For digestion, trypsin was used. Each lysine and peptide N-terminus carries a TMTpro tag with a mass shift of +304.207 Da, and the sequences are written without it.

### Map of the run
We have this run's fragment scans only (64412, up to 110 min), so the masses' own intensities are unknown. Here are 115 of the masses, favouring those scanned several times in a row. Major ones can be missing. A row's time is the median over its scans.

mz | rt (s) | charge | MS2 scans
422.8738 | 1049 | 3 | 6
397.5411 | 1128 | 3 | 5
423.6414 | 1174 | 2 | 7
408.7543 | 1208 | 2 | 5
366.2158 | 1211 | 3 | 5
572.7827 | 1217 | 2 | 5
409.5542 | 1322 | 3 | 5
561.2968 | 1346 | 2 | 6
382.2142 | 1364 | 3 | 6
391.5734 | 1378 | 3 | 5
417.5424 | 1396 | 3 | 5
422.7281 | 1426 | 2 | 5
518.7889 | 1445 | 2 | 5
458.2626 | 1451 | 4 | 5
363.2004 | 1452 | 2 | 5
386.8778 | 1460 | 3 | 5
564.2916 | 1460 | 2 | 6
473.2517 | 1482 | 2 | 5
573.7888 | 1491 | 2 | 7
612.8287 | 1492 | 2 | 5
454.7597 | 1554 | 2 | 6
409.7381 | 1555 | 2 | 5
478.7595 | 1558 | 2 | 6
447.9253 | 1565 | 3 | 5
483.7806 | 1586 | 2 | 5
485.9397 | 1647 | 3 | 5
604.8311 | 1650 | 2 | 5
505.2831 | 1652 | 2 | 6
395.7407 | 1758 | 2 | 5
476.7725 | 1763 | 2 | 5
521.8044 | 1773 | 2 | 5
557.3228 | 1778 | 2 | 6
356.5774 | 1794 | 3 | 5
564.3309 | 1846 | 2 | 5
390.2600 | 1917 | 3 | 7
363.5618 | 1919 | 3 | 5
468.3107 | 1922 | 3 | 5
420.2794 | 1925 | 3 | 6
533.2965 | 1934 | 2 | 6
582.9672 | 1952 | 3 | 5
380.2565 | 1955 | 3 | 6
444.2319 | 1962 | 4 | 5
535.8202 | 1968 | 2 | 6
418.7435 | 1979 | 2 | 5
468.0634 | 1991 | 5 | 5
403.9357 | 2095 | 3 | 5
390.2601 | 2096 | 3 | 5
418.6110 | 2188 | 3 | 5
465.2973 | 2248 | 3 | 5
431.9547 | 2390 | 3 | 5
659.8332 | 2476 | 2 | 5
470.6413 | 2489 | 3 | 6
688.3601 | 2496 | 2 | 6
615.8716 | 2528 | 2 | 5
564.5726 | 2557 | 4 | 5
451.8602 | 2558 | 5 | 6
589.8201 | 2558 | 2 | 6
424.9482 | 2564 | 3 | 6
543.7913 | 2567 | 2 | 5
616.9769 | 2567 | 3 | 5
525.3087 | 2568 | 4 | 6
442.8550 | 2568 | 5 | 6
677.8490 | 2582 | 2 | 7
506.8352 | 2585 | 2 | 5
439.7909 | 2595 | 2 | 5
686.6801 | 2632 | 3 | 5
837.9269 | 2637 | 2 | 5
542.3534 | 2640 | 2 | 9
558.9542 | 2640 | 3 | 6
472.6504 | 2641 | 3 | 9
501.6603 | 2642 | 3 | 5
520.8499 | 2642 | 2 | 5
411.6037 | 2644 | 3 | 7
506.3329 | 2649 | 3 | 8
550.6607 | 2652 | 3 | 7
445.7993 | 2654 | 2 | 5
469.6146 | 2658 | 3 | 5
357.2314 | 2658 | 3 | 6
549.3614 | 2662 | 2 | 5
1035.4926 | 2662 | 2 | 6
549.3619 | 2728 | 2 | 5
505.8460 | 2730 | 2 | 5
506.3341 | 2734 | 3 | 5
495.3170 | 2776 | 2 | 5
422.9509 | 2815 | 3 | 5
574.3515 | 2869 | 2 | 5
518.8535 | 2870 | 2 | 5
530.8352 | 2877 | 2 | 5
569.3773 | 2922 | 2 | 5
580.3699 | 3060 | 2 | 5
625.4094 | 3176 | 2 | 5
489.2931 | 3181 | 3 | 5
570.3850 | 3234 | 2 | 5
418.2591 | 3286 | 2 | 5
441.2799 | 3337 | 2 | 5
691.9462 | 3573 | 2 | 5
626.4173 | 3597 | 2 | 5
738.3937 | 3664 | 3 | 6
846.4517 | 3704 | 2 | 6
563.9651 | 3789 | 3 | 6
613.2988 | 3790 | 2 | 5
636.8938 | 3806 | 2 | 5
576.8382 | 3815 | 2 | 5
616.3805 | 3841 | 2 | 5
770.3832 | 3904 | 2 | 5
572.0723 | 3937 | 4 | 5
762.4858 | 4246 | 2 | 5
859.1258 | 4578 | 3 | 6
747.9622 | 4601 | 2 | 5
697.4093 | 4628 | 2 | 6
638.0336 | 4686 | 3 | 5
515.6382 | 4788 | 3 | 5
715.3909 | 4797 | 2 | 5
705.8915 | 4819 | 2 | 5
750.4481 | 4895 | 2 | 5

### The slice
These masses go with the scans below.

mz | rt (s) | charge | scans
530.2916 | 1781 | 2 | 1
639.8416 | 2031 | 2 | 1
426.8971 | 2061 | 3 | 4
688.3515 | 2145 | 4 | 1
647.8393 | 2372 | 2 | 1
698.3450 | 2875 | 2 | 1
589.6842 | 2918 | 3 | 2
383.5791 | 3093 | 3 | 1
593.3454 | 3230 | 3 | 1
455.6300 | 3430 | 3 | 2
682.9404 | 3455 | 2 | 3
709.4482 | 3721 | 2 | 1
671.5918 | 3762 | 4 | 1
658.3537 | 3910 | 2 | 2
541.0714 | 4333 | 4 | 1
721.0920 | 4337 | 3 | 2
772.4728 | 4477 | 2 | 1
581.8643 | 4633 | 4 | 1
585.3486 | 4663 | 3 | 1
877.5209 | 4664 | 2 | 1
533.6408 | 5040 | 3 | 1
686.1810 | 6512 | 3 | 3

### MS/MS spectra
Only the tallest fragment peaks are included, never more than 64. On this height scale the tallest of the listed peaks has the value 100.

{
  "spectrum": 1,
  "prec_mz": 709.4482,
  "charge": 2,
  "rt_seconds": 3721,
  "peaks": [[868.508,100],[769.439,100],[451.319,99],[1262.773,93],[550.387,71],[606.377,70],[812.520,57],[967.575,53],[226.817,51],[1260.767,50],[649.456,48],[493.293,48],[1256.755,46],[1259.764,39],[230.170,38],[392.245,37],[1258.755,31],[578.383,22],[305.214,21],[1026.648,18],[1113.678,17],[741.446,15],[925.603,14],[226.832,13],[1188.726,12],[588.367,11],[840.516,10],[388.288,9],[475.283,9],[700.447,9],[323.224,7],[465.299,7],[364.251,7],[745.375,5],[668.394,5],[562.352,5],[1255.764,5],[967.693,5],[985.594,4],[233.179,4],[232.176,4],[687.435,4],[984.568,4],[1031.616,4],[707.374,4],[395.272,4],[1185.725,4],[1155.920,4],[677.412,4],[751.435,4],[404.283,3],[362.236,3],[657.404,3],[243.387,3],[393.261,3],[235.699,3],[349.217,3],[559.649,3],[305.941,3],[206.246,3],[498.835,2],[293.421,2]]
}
Match: STIYVVK
Estimated probability: 99%
Alternatives: none found
Peaks accounted for: 305.214 = tag ion, 364.251 = a1+, 392.245 = b1+, 451.319 = y1+, 465.299 = a2+, 475.283 = b2-H2O+, 493.293 = b2+, 550.387 = y2+, 578.383 = a3+, 588.367 = b3-H2O+, 606.377 = b3+, 649.456 = y3+, 700.447 = p-H2O++, 741.446 = a4+, 751.435 = b4-H2O+, 769.439 = b4+, 812.520 = y4+, 840.516 = a5+, 868.508 = b5+, 925.603 = y5+, 967.575 = b6+, 1026.648 = y6+

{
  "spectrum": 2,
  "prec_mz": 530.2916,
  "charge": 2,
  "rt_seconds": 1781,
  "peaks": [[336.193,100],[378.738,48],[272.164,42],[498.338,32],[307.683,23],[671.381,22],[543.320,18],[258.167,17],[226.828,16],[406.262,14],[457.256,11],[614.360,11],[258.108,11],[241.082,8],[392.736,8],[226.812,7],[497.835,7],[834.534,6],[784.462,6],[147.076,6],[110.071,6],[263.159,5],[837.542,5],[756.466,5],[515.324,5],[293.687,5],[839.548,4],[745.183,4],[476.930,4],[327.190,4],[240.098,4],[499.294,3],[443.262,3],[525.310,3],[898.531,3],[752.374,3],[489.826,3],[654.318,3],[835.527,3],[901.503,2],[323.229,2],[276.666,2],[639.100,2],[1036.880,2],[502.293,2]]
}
Match: THAGIEQ
Estimated probability: 98%
Alternatives: none found
Peaks accounted for: 110.071 = Imm-H, 147.076 = y1+, 258.108 = y2-H2O+, 327.190 = b4-H2O++, 336.193 = b4++, 392.736 = b5++, 406.262 = b1+, 457.256 = b6++, 515.324 = a2+, 525.310 = b2-H2O+, 543.320 = b2+, 614.360 = b3+, 654.318 = y6+, 671.381 = b4+, 756.466 = a5+, 784.462 = b5+

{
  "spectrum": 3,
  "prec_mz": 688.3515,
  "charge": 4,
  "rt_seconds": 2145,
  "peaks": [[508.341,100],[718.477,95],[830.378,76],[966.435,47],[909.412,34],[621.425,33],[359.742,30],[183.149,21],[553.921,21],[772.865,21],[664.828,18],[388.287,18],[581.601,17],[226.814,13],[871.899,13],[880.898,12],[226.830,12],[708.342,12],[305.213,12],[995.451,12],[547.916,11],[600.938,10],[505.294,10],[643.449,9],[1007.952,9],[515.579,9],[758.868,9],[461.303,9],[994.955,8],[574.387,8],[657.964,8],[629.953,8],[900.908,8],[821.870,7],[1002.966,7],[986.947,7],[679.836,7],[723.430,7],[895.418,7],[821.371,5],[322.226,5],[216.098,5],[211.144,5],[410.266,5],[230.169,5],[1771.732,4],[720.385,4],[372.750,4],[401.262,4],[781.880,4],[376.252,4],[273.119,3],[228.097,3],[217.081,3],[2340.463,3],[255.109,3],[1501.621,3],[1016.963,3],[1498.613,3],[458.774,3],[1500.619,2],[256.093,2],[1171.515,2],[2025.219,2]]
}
Match: AEQSHREGESEDTGNTPIKG
Estimated probability: 99%
Alternatives: none found
Peaks accounted for: 183.149 = internal PI-CO, 211.144 = internal PI, 216.098 = internal QS, 217.081 = internal ES, 255.109 = internal TGN-H2O, 273.119 = internal TGN, 305.213 = tag ion, 359.742 = y4++, 376.252 = b1+, 401.262 = y5-H2O++, 410.266 = y5++, 458.774 = y6-NH3++, 505.294 = b2+, 508.341 = y2+, 515.579 = b11+++, 553.921 = b12+++, 621.425 = y3+, 643.449 = internal PIK, 664.828 = b9++, 708.342 = b10++, 718.477 = y4+, 720.385 = b4+, 772.865 = b11++, 821.371 = b12-H2O++, 821.870 = b12-NH3++, 830.378 = b12++, 871.899 = b13-H2O++, 880.898 = b13++, 900.908 = b14-NH3++, 909.412 = b14++, 966.435 = b15++, 1007.952 = b16-H2O++, 1016.963 = b16++

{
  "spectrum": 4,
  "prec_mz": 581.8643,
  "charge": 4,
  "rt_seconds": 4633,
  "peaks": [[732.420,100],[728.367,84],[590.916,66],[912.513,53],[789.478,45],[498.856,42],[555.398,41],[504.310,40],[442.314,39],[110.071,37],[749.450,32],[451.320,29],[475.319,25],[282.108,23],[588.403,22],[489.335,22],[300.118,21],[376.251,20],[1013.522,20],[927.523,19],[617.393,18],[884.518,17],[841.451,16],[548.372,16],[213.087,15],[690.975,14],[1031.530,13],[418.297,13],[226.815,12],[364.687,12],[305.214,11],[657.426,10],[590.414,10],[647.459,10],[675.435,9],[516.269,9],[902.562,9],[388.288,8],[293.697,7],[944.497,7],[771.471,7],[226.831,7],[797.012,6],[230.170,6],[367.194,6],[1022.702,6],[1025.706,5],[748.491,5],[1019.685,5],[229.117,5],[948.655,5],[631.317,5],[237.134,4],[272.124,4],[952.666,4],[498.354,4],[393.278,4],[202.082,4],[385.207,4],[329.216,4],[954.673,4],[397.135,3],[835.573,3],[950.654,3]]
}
Match: AQLDPDSIALLKK
Estimated probability: 99%
Alternatives: none found
Peaks accounted for: 213.087 = internal DP, 229.117 = internal LD, 282.108 = internal PDS-H2O, 300.118 = internal PDS, 305.214 = tag ion, 376.251 = b1+, 442.314 = y2++, 451.320 = y1+, 498.856 = y3++, 504.310 = b2+, 555.398 = y4++, 590.916 = y5++, 617.393 = b3+, 647.459 = y6++, 690.975 = y7++, 732.420 = b4+, 748.491 = y8++, 797.012 = y9++, 902.562 = y11-NH3++, 944.497 = b6+, 1013.522 = b7-H2O+, 1031.530 = b7+

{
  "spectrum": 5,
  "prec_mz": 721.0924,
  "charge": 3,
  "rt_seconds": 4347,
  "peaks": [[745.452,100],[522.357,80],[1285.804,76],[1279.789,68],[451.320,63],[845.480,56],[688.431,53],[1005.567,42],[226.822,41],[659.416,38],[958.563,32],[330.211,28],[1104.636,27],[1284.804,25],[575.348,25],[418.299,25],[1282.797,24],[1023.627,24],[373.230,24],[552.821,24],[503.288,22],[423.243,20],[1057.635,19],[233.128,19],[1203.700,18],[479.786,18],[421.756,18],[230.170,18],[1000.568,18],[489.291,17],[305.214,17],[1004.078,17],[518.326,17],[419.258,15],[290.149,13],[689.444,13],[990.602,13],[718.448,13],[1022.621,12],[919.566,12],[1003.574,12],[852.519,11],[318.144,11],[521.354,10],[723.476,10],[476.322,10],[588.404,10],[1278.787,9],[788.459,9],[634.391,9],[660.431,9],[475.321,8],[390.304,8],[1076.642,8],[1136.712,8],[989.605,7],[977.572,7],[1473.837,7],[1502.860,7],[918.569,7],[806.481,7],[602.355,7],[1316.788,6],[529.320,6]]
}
Match: NVGLGPYVVIGEHAK
Estimated probability: 99%
Alternatives: none found
Peaks accounted for: 305.214 = tag ion, 318.144 = internal GPY, 330.211 = y3++, 419.258 = b1+, 423.243 = y5++, 451.320 = y1+, 479.786 = y6++, 518.326 = b2+, 522.357 = y2+, 529.320 = y7++, 575.348 = b3+, 659.416 = y3+, 660.431 = a4+, 688.431 = b4+, 745.452 = b5+, 788.459 = y4+, 845.480 = y5+, 958.563 = y6+, 977.572 = a7+, 1005.567 = b7+, 1057.635 = y7+, 1076.642 = a8+, 1104.636 = b8+, 1203.700 = b9+, 1316.788 = b10+, 1473.837 = y11+, 1502.860 = b12+

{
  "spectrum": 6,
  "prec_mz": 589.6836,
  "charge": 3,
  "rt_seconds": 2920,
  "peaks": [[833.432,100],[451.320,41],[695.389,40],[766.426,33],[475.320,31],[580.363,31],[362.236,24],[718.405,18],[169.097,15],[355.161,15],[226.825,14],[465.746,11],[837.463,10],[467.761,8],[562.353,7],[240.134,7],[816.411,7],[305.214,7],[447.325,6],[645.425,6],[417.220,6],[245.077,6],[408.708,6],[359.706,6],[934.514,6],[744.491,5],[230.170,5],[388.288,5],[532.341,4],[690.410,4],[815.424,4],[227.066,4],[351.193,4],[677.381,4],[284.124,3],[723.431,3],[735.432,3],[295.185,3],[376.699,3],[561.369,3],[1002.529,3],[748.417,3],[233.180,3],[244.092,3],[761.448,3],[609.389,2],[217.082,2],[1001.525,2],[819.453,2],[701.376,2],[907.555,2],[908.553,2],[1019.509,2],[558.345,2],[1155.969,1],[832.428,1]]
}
Match: GAVIVYHNGTK
Estimated probability: 99%
Alternatives: none found
Peaks accounted for: 305.214 = tag ion, 362.236 = b1+, 451.320 = y1+, 532.341 = b3+, 609.389 = y3+, 645.425 = b4+, 723.431 = y4+, 744.491 = b5+, 907.555 = b6+, 908.553 = b6+ iso1
Probable co-eluting peptide: GLNEDPAADEK/3 at m/z 589.65, with 475.320 = b2+, 580.363 = y2+, 695.389 = y3+, 718.405 = b4+, 766.426 = y4+, 833.432 = b5+, 837.463 = y5+, 934.514 = y6+, 1001.525 = b7+

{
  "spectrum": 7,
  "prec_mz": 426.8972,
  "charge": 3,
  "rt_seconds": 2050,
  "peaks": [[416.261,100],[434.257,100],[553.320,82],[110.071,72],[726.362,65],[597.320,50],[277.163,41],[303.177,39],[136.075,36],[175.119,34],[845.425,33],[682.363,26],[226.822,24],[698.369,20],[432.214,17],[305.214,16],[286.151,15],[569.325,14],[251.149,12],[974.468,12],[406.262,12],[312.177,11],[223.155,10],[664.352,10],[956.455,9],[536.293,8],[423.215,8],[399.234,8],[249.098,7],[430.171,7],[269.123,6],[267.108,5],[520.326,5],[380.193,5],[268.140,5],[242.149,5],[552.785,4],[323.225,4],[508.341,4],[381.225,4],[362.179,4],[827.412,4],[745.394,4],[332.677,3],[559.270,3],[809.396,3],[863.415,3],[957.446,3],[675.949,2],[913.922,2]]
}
Match: EYEHLQR
Estimated probability: 99%
Alternatives: none found
Peaks accounted for: 110.071 = Imm-H, 136.075 = Imm-Y, 175.119 = y1+, 223.155 = internal HL-CO, 242.149 = internal LQ, 249.098 = internal EH-H2O, 251.149 = internal HL, 267.108 = internal EH, 277.163 = y4++, 286.151 = y2-NH3+, 303.177 = y2+, 305.214 = tag ion, 332.677 = y5-H2O++, 362.179 = internal EHL-H2O, 380.193 = internal EHL, 399.234 = y3-NH3+, 406.262 = a1+, 416.261 = y3+, 423.215 = y6++, 430.171 = internal YEH, 432.214 = b4++, 434.257 = b1+, 536.293 = y4-NH3+, 552.785 = b6++, 553.320 = y4+, 569.325 = a2+, 597.320 = b2+, 664.352 = y5-H2O+, 682.363 = y5+, 698.369 = a3+, 726.362 = b3+, 827.412 = y6-H2O+, 845.425 = y6+, 863.415 = b4+

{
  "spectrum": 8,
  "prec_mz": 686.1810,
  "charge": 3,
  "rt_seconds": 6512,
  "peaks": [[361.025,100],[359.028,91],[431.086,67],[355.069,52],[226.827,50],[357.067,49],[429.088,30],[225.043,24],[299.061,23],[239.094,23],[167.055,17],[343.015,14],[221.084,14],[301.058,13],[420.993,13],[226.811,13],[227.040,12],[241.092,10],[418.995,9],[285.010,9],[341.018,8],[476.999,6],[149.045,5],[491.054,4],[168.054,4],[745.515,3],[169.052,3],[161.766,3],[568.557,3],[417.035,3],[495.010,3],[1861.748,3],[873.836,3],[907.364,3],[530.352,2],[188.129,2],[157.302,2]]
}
Match: no reliable match

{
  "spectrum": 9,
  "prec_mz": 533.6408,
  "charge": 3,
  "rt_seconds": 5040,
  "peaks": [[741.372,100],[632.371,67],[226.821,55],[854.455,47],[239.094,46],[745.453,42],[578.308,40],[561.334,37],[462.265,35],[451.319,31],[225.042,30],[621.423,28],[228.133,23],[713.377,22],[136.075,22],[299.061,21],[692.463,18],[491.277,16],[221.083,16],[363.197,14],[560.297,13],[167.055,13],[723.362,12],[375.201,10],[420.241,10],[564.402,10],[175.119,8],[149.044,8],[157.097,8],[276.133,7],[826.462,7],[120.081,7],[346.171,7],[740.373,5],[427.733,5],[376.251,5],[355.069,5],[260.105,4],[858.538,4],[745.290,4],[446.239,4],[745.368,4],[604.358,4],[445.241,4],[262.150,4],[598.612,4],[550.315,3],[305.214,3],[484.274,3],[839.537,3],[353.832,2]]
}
Match: ADSYILAVVTSR
Estimated probability: 99%
Alternatives: none found
Peaks accounted for: 136.075 = Imm-Y, 175.119 = y1+, 262.150 = y2+, 305.214 = tag ion, 346.171 = y3-NH3+, 363.197 = y3+, 376.251 = b1+, 445.241 = y4-NH3+, 462.265 = y4+, 491.277 = b2+, 550.315 = a3+, 560.297 = b3-H2O+, 561.334 = y5+, 578.308 = b3+, 632.371 = y6+, 713.377 = a4+, 723.362 = b4-H2O+, 741.372 = b4+, 745.453 = y7+, 826.462 = a5+, 854.455 = b5+, 858.538 = y8+

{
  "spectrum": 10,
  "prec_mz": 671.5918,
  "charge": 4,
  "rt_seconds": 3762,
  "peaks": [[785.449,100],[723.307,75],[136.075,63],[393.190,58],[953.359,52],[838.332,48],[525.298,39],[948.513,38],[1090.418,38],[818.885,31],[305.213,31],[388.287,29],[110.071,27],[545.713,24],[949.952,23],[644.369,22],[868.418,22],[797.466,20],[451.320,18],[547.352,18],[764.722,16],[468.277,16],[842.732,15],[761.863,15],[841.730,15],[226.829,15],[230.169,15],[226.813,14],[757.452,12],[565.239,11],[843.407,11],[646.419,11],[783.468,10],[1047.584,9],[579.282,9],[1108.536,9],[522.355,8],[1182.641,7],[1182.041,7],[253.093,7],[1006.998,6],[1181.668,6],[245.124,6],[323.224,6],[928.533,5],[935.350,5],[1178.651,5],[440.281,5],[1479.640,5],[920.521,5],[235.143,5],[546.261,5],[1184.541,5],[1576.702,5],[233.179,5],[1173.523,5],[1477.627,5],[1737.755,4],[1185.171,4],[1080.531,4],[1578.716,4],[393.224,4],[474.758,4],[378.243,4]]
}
Match: YGFIYVNKHDDGTGDMSR
Estimated probability: 99%
Alternatives: none found
Peaks accounted for: 110.071 = Imm-H, 136.075 = Imm-Y, 245.124 = y2-NH3+, 253.093 = internal HD, 305.213 = tag ion, 393.190 = y3+, 440.281 = a1+, 468.277 = b1+, 525.298 = b2+, 545.713 = y10++, 546.261 = y12+++, 547.352 = internal NK, 565.239 = y5+, 579.282 = y13+++, 644.369 = a3+, 646.419 = internal VNK, 723.307 = y7+, 757.452 = a4+, 761.863 = y11++, 785.449 = b4+, 797.466 = b8++, 818.885 = y12++, 838.332 = y8+, 868.418 = y13++, 920.521 = a5+, 935.350 = y9-H2O+, 948.513 = b5+, 949.952 = y14++, 953.359 = y9+, 1047.584 = b6+, 1090.418 = y10+, 1108.536 = y17++

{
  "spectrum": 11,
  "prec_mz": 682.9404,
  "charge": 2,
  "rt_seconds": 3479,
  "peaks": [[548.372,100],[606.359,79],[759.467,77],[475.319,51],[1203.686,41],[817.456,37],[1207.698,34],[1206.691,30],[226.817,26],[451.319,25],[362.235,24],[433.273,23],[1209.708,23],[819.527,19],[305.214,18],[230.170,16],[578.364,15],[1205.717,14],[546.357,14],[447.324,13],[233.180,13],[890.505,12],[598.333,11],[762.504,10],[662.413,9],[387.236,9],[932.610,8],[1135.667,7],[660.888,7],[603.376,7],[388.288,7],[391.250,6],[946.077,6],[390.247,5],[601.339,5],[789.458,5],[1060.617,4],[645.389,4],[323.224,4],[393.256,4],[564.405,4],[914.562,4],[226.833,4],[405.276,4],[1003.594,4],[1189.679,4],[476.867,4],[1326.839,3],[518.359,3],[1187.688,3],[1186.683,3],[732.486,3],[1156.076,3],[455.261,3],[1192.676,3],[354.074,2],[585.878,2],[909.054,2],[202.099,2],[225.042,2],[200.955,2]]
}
Match: QIGPTLK
Estimated probability: 90%
Alternatives: none found
Peaks accounted for: 305.214 = tag ion, 405.276 = a1+, 433.273 = b1+, 451.319 = y1+, 518.359 = a2+, 546.357 = b2+, 564.405 = y2+, 603.376 = b3+, 762.504 = y4+, 819.527 = y5+, 914.562 = b6+, 932.610 = y6+

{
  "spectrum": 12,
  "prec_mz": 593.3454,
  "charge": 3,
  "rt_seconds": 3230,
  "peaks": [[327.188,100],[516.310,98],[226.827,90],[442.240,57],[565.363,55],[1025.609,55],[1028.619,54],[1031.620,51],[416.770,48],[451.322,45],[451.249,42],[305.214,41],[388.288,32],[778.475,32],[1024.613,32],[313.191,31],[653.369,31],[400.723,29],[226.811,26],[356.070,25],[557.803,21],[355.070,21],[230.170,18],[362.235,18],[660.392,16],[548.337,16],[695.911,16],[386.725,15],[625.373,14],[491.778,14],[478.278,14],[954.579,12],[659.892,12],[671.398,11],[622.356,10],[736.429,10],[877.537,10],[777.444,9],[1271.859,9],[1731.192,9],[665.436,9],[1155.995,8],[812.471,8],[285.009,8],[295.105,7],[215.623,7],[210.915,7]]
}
Match: PNHFTVNVNK
Estimated probability: 99%
Alternatives: none found
Peaks accounted for: 305.214 = tag ion, 327.188 = b3++, 400.723 = b4++, 442.240 = b5-H2O++, 451.249 = b5++, 451.322 = y1+, 491.778 = b6-H2O++, 516.310 = b2+, 548.337 = y2-NH3+, 557.803 = b7++, 565.363 = y2+, 625.373 = a3+, 653.369 = b3+, 778.475 = y4+, 877.537 = y5+

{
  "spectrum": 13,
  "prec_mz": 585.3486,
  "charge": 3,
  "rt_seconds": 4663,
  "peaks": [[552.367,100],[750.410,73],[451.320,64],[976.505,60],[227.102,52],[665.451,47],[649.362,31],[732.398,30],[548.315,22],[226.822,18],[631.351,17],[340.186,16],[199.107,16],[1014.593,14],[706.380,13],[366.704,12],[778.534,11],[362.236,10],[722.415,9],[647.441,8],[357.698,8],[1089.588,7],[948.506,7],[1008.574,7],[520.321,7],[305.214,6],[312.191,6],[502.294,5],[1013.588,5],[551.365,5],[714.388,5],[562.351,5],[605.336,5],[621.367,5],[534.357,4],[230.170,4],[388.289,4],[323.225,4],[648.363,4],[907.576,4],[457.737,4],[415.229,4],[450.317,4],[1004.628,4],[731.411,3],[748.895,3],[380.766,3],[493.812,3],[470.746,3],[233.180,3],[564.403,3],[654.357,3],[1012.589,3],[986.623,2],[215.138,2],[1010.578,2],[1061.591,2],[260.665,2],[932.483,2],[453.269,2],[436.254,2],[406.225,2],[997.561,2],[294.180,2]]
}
Match: GWTTPEILTK
Estimated probability: 99%
Alternatives: none found
Peaks accounted for: 199.107 = internal TP, 215.138 = internal LT, 227.102 = internal PE, 305.214 = tag ion, 340.186 = internal PEI, 362.236 = b1+, 380.766 = y4-H2O++, 451.320 = y1+, 453.269 = internal PEIL, 493.812 = y6-H2O++, 520.321 = a2+, 534.357 = y2-H2O+, 548.315 = b2+, 552.367 = y2+, 621.367 = a3+, 631.351 = b3-H2O+, 647.441 = y3-H2O+, 649.362 = b3+, 665.451 = y3+, 722.415 = a4+, 732.398 = b4-H2O+, 750.410 = b4+, 778.534 = y4+, 907.576 = y5+, 948.506 = a6+, 976.505 = b6+, 986.623 = y6-H2O+, 1004.628 = y6+, 1061.591 = a7+, 1089.588 = b7+

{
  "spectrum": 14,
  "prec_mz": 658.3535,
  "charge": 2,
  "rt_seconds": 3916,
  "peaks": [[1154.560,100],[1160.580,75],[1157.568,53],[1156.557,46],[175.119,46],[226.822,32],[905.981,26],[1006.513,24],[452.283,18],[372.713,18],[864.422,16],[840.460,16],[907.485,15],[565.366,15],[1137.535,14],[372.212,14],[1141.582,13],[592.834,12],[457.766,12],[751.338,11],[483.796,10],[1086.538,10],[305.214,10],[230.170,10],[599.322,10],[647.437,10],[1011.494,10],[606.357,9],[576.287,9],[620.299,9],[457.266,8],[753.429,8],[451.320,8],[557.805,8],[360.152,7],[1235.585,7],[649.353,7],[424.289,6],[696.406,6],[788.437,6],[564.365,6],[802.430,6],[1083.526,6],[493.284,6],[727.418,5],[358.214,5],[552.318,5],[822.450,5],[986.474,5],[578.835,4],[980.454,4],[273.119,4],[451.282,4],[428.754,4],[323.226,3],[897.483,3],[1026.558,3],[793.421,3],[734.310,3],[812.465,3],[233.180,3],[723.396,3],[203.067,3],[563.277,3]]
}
Match: FIMGSVSDR
Estimated probability: 99%
Alternatives: none found
Peaks accounted for: 175.119 = y1+, 273.119 = y2-NH3+, 305.214 = tag ion, 360.152 = y3-NH3+, 424.289 = a1+, 452.283 = b1+, 563.277 = y5+, 565.366 = b2+, 620.299 = y6+, 649.353 = p-H2O++, 696.406 = b3+, 734.310 = y7-NH3+, 751.338 = y7+, 753.429 = b4+, 812.465 = a5+, 822.450 = b5-H2O+, 840.460 = b5+, 864.422 = y8+, 1026.558 = b7+, 1141.582 = b8+
Probable co-eluting peptide: KNDSMLVGWASR/3 at m/z 658.03, with 576.287 = y5+, 788.437 = y7+, 1006.513 = y9+, 1235.585 = y11+

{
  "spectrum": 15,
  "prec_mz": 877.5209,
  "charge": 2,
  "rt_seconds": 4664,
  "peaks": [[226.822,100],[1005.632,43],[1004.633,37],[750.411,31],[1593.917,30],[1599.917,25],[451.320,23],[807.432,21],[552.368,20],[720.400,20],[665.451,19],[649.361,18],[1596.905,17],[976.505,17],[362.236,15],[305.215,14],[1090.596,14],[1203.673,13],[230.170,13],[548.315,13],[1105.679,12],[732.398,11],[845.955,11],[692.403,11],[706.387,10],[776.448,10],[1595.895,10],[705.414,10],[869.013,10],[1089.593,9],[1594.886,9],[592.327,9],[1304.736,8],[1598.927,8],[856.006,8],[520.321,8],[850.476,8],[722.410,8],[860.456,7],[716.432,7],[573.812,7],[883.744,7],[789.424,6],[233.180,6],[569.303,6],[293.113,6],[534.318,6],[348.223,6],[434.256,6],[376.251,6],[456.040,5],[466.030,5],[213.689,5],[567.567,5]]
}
Same neutral mass as scan 13, at another charge and at about the same time. The peaks in common include that scan's b3+, b4+, b6+, b7+, y1+, y2+, y3+ and y6+.
Match: GWTTPEILTK
Estimated probability: 99%
Alternatives: none found
Peaks accounted for: 305.215 = tag ion, 362.236 = b1+, 451.320 = y1+, 520.321 = a2+, 548.315 = b2+, 552.368 = y2+, 649.361 = b3+, 665.451 = y3+, 722.410 = a4+, 732.398 = b4-H2O+, 750.411 = b4+, 869.013 = p-NH3++, 976.505 = b6+, 1004.633 = y6+, 1005.632 = y6+ iso1, 1089.593 = b7+, 1105.679 = y7+

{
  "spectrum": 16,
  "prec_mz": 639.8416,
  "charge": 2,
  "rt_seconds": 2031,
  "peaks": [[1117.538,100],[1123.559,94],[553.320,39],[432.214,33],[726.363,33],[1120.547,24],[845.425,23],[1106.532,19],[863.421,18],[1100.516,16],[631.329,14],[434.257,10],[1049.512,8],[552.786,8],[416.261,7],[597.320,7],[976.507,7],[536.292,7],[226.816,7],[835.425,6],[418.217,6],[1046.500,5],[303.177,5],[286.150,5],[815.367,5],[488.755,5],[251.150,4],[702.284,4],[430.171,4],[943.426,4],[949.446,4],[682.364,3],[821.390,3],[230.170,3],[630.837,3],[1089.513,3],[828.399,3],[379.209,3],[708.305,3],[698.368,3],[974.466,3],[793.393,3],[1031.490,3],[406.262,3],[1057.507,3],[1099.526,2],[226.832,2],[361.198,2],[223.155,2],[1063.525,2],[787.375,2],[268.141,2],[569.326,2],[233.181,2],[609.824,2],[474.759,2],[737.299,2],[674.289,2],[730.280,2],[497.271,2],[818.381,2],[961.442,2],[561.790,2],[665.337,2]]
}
The same neutral mass as scan 7, in a different charge state and at about the same time. Recurring here: scan 7's b4+, b4++, b6++, y2+, y3+, y4+, y5+ and y6+.
Match: EYEHLQR
Estimated probability: 99%
Alternatives: none found
Peaks accounted for: 286.150 = y2-NH3+, 303.177 = y2+, 379.209 = internal HLQ, 406.262 = a1+, 416.261 = y3+, 430.171 = internal YEH, 432.214 = b4++, 434.257 = b1+, 488.755 = b5++, 536.292 = y4-NH3+, 552.786 = b6++, 553.320 = y4+, 569.326 = a2+, 597.320 = b2+, 630.837 = p-H2O++, 631.329 = p-NH3++, 665.337 = y5-NH3+, 682.364 = y5+, 698.368 = a3+, 726.363 = b3+, 828.399 = y6-NH3+, 835.425 = a4+, 845.425 = y6+, 863.421 = b4+, 976.507 = b5+

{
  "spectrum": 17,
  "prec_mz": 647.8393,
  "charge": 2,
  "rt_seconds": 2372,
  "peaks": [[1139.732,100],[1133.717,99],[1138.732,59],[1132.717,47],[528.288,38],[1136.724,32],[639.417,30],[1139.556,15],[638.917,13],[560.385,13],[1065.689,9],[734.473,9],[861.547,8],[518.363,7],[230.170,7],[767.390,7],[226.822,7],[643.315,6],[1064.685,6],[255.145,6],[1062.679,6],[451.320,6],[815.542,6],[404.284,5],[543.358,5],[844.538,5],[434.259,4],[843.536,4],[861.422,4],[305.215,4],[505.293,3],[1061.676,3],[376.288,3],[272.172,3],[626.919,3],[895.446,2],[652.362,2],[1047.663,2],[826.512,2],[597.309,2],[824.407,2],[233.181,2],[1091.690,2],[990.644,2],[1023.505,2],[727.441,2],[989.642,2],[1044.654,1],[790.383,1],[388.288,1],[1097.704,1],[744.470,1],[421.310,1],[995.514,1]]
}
Match: EAFN(deam)GAQPR
Estimated probability: 90%
Alternatives: none found
Peaks accounted for: 255.145 = y2-NH3+, 272.172 = y2+, 305.215 = tag ion, 434.259 = b1+, 505.293 = b2+, 528.288 = y5+, 643.315 = y6+, 652.362 = b3+, 767.390 = b4+, 790.383 = y7+, 824.407 = b5+, 861.422 = y8+, 895.446 = b6+, 995.514 = a7+, 1023.505 = b7+

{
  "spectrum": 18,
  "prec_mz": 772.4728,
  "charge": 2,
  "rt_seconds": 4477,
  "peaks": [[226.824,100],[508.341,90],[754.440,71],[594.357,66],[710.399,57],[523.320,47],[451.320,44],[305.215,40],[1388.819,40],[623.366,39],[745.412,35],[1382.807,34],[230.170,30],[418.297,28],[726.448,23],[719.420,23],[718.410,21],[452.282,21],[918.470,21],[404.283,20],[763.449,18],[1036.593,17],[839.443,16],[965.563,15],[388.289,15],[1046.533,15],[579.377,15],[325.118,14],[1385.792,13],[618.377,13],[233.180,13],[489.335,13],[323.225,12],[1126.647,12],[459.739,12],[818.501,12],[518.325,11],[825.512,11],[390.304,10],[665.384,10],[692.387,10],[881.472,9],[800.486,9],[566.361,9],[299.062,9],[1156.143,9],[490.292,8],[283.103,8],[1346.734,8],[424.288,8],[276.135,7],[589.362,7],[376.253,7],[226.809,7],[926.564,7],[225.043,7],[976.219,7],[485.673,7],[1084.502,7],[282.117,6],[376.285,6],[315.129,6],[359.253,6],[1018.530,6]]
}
Match: LAETVFAGK
Estimated probability: 99%
Alternatives: none found
Peaks accounted for: 276.135 = internal FAG, 305.215 = tag ion, 390.304 = a1+, 418.297 = b1+, 451.320 = y1+, 489.335 = b2+, 508.341 = y2+, 579.377 = y3+, 618.377 = b3+, 719.420 = b4+, 726.448 = y4+, 800.486 = b5-H2O+, 818.501 = b5+, 825.512 = y5+, 926.564 = y6+, 965.563 = b6+, 1036.593 = b7+, 1126.647 = y8+

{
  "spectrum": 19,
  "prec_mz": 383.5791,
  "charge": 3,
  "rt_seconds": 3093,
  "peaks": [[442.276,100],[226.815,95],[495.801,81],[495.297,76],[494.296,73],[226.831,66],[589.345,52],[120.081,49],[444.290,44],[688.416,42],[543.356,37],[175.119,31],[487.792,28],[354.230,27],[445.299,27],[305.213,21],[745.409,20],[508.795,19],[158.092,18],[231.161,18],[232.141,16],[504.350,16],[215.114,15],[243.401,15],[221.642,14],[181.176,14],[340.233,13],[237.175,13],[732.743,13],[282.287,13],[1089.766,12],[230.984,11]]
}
Match: RVFPIGR
Estimated probability: 95%
Alternatives: none found
Peaks accounted for: 120.081 = Imm-F, 158.092 = y1-NH3+, 175.119 = y1+, 215.114 = y2-NH3+, 221.642 = y4++, 231.161 = b1++, 232.141 = y2+, 305.213 = tag ion, 354.230 = b3++, 442.276 = y4+, 543.356 = b2-NH3+, 589.345 = y5+, 688.416 = y6+

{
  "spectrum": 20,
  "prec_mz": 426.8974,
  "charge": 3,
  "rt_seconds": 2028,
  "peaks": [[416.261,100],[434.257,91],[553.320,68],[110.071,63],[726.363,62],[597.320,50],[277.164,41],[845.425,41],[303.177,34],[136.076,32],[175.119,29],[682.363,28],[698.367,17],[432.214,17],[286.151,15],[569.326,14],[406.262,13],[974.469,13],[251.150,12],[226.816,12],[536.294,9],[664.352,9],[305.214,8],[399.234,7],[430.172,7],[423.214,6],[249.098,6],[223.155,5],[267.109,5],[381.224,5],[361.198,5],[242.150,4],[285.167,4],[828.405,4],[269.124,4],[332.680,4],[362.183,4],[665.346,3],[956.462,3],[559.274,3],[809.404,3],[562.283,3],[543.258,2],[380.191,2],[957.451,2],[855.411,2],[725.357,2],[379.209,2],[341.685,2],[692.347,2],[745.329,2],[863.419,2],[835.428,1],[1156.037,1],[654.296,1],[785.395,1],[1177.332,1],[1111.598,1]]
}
The same precursor as scan 7 and at about the same time. The peaks in common include scan 7's y1+, y2+, y3+, y4+, y4++, y5+, y6+ and y6++.
Match: EYEHLQR
Estimated probability: 99%
Alternatives: none found
Peaks accounted for: 110.071 = Imm-H, 136.076 = Imm-Y, 175.119 = y1+, 223.155 = internal HL-CO, 242.150 = internal LQ, 249.098 = internal EH-H2O, 251.150 = internal HL, 267.109 = internal EH, 277.164 = y4++, 285.167 = y2-H2O+, 286.151 = y2-NH3+, 303.177 = y2+, 305.214 = tag ion, 332.680 = y5-H2O++, 341.685 = y5++, 362.183 = internal EHL-H2O, 379.209 = internal HLQ, 380.191 = internal EHL, 399.234 = y3-NH3+, 406.262 = a1+, 416.261 = y3+, 423.214 = y6++, 430.172 = internal YEH, 432.214 = b4++, 434.257 = b1+, 536.294 = y4-NH3+, 543.258 = internal YEHL, 553.320 = y4+, 569.326 = a2+, 597.320 = b2+, 664.352 = y5-H2O+, 682.363 = y5+, 698.367 = a3+, 726.363 = b3+, 828.405 = y6-NH3+, 835.428 = a4+, 845.425 = y6+, 863.419 = b4+

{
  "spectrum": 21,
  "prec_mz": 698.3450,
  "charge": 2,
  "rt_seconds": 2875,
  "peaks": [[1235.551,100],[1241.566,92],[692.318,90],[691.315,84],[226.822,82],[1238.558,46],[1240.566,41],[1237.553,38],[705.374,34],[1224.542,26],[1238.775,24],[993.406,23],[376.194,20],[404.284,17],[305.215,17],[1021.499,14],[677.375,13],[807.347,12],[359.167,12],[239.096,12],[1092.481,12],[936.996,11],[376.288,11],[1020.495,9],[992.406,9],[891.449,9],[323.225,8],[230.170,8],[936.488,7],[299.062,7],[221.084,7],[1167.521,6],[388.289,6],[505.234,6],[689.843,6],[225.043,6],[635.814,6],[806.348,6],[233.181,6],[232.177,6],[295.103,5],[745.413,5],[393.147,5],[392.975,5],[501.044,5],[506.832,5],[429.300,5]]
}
Match: VGEDWENSR
Estimated probability: 99%
Alternatives: none found
Peaks accounted for: 305.215 = tag ion, 359.167 = y3-NH3+, 376.194 = y3+, 376.288 = a1+, 404.284 = b1+, 505.234 = y4+, 677.375 = a4+, 691.315 = y5+, 705.374 = b4+, 806.348 = y6+, 891.449 = b5+, 992.406 = y8+, 1020.495 = b6+

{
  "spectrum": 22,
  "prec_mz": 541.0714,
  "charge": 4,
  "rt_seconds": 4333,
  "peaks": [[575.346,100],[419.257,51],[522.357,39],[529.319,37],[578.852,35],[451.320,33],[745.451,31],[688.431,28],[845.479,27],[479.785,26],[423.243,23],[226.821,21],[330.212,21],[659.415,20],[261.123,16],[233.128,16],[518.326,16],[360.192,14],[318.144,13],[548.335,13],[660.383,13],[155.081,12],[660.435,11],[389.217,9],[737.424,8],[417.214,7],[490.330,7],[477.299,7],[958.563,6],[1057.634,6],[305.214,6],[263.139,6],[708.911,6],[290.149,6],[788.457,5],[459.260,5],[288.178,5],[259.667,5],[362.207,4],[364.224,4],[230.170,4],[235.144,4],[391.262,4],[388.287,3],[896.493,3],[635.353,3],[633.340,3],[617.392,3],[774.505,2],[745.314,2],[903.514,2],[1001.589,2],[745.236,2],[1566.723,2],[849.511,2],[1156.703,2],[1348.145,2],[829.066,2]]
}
The same neutral mass as scan 5, in a different charge state and at about the same time. Shared peaks include scan 5's y3++, y4+, y5+, y5++, y6+, y6++, y7+ and y7++.
Match: NVGLGPYVVIGEHAK
Estimated probability: 99%
Alternatives: none found
Peaks accounted for: 155.081 = internal GP, 233.128 = internal PY-CO, 235.144 = internal YV-CO, 261.123 = internal PY, 263.139 = internal YV, 305.214 = tag ion, 318.144 = internal GPY, 330.212 = y3++, 360.192 = internal PYV, 362.207 = internal YVV, 391.262 = a1+, 417.214 = internal GPYV, 419.257 = b1+, 423.243 = y5++, 451.320 = y1+, 459.260 = internal PYVV, 479.785 = y6++, 490.330 = a2+, 518.326 = b2+, 522.357 = y2+, 529.319 = y7++, 575.346 = b3+, 578.852 = y8++, 659.415 = y3+, 660.383 = y9++, 660.435 = a4+, 688.431 = b4+, 708.911 = y10++, 737.424 = y11++, 745.451 = b5+, 788.457 = y4+, 845.479 = y5+, 958.563 = y6+, 1057.634 = y7+, 1156.703 = y8+

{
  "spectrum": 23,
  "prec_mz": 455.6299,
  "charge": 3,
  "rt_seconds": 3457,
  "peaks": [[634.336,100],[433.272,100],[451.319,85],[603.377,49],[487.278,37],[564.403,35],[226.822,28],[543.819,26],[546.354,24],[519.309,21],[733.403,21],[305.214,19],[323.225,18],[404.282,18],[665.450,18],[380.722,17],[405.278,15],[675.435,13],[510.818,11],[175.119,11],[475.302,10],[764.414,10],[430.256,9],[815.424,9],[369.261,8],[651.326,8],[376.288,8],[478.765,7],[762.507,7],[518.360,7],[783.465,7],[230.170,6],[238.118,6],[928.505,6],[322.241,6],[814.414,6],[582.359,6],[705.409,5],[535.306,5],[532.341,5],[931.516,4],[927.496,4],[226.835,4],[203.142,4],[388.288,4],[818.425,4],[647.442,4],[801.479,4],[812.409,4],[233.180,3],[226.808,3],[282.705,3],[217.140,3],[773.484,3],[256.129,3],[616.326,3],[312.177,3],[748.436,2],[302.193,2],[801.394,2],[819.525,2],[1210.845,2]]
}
Same neutral mass as scan 11, at another charge and at about the same time. Shared peaks include scan 11's b1+, b2+, b3+, y1+, y2+, y4+ and y5+.
Match: QIGPTLK
Estimated probability: 99%
Alternatives: none found
Peaks accounted for: 238.118 = internal GPT-H2O, 256.129 = internal GPT, 282.705 = y2++, 305.214 = tag ion, 405.278 = a1+, 433.272 = b1+, 451.319 = y1+, 518.360 = a2+, 546.354 = b2+, 564.403 = y2+, 603.377 = b3+, 647.442 = y3-H2O+, 665.450 = y3+, 762.507 = y4+, 773.484 = a5+, 783.465 = b5-H2O+, 801.479 = b5+, 819.525 = y5+

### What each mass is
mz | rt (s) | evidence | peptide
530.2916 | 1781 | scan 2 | THAGIEQ
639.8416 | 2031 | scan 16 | EYEHLQR
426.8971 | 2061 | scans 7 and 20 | EYEHLQR
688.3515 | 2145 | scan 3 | AEQSHREGESEDTGNTPIKG
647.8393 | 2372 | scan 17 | EAFN(deam)GAQPR
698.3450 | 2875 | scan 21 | VGEDWENSR
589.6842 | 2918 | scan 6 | GAVIVYHNGTK
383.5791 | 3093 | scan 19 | RVFPIGR
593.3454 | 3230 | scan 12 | PNHFTVNVNK
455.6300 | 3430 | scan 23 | QIGPTLK
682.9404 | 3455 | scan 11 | QIGPTLK
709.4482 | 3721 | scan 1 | STIYVVK
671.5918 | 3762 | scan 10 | YGFIYVNKHDDGTGDMSR
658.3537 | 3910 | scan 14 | FIMGSVSDR
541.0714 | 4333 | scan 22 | NVGLGPYVVIGEHAK
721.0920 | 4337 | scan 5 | NVGLGPYVVIGEHAK
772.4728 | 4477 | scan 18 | LAETVFAGK
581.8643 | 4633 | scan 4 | AQLDPDSIALLKK
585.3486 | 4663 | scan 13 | GWTTPEILTK
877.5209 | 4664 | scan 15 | GWTTPEILTK
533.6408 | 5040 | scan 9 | ADSYILAVVTSR
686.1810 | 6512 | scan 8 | not assigned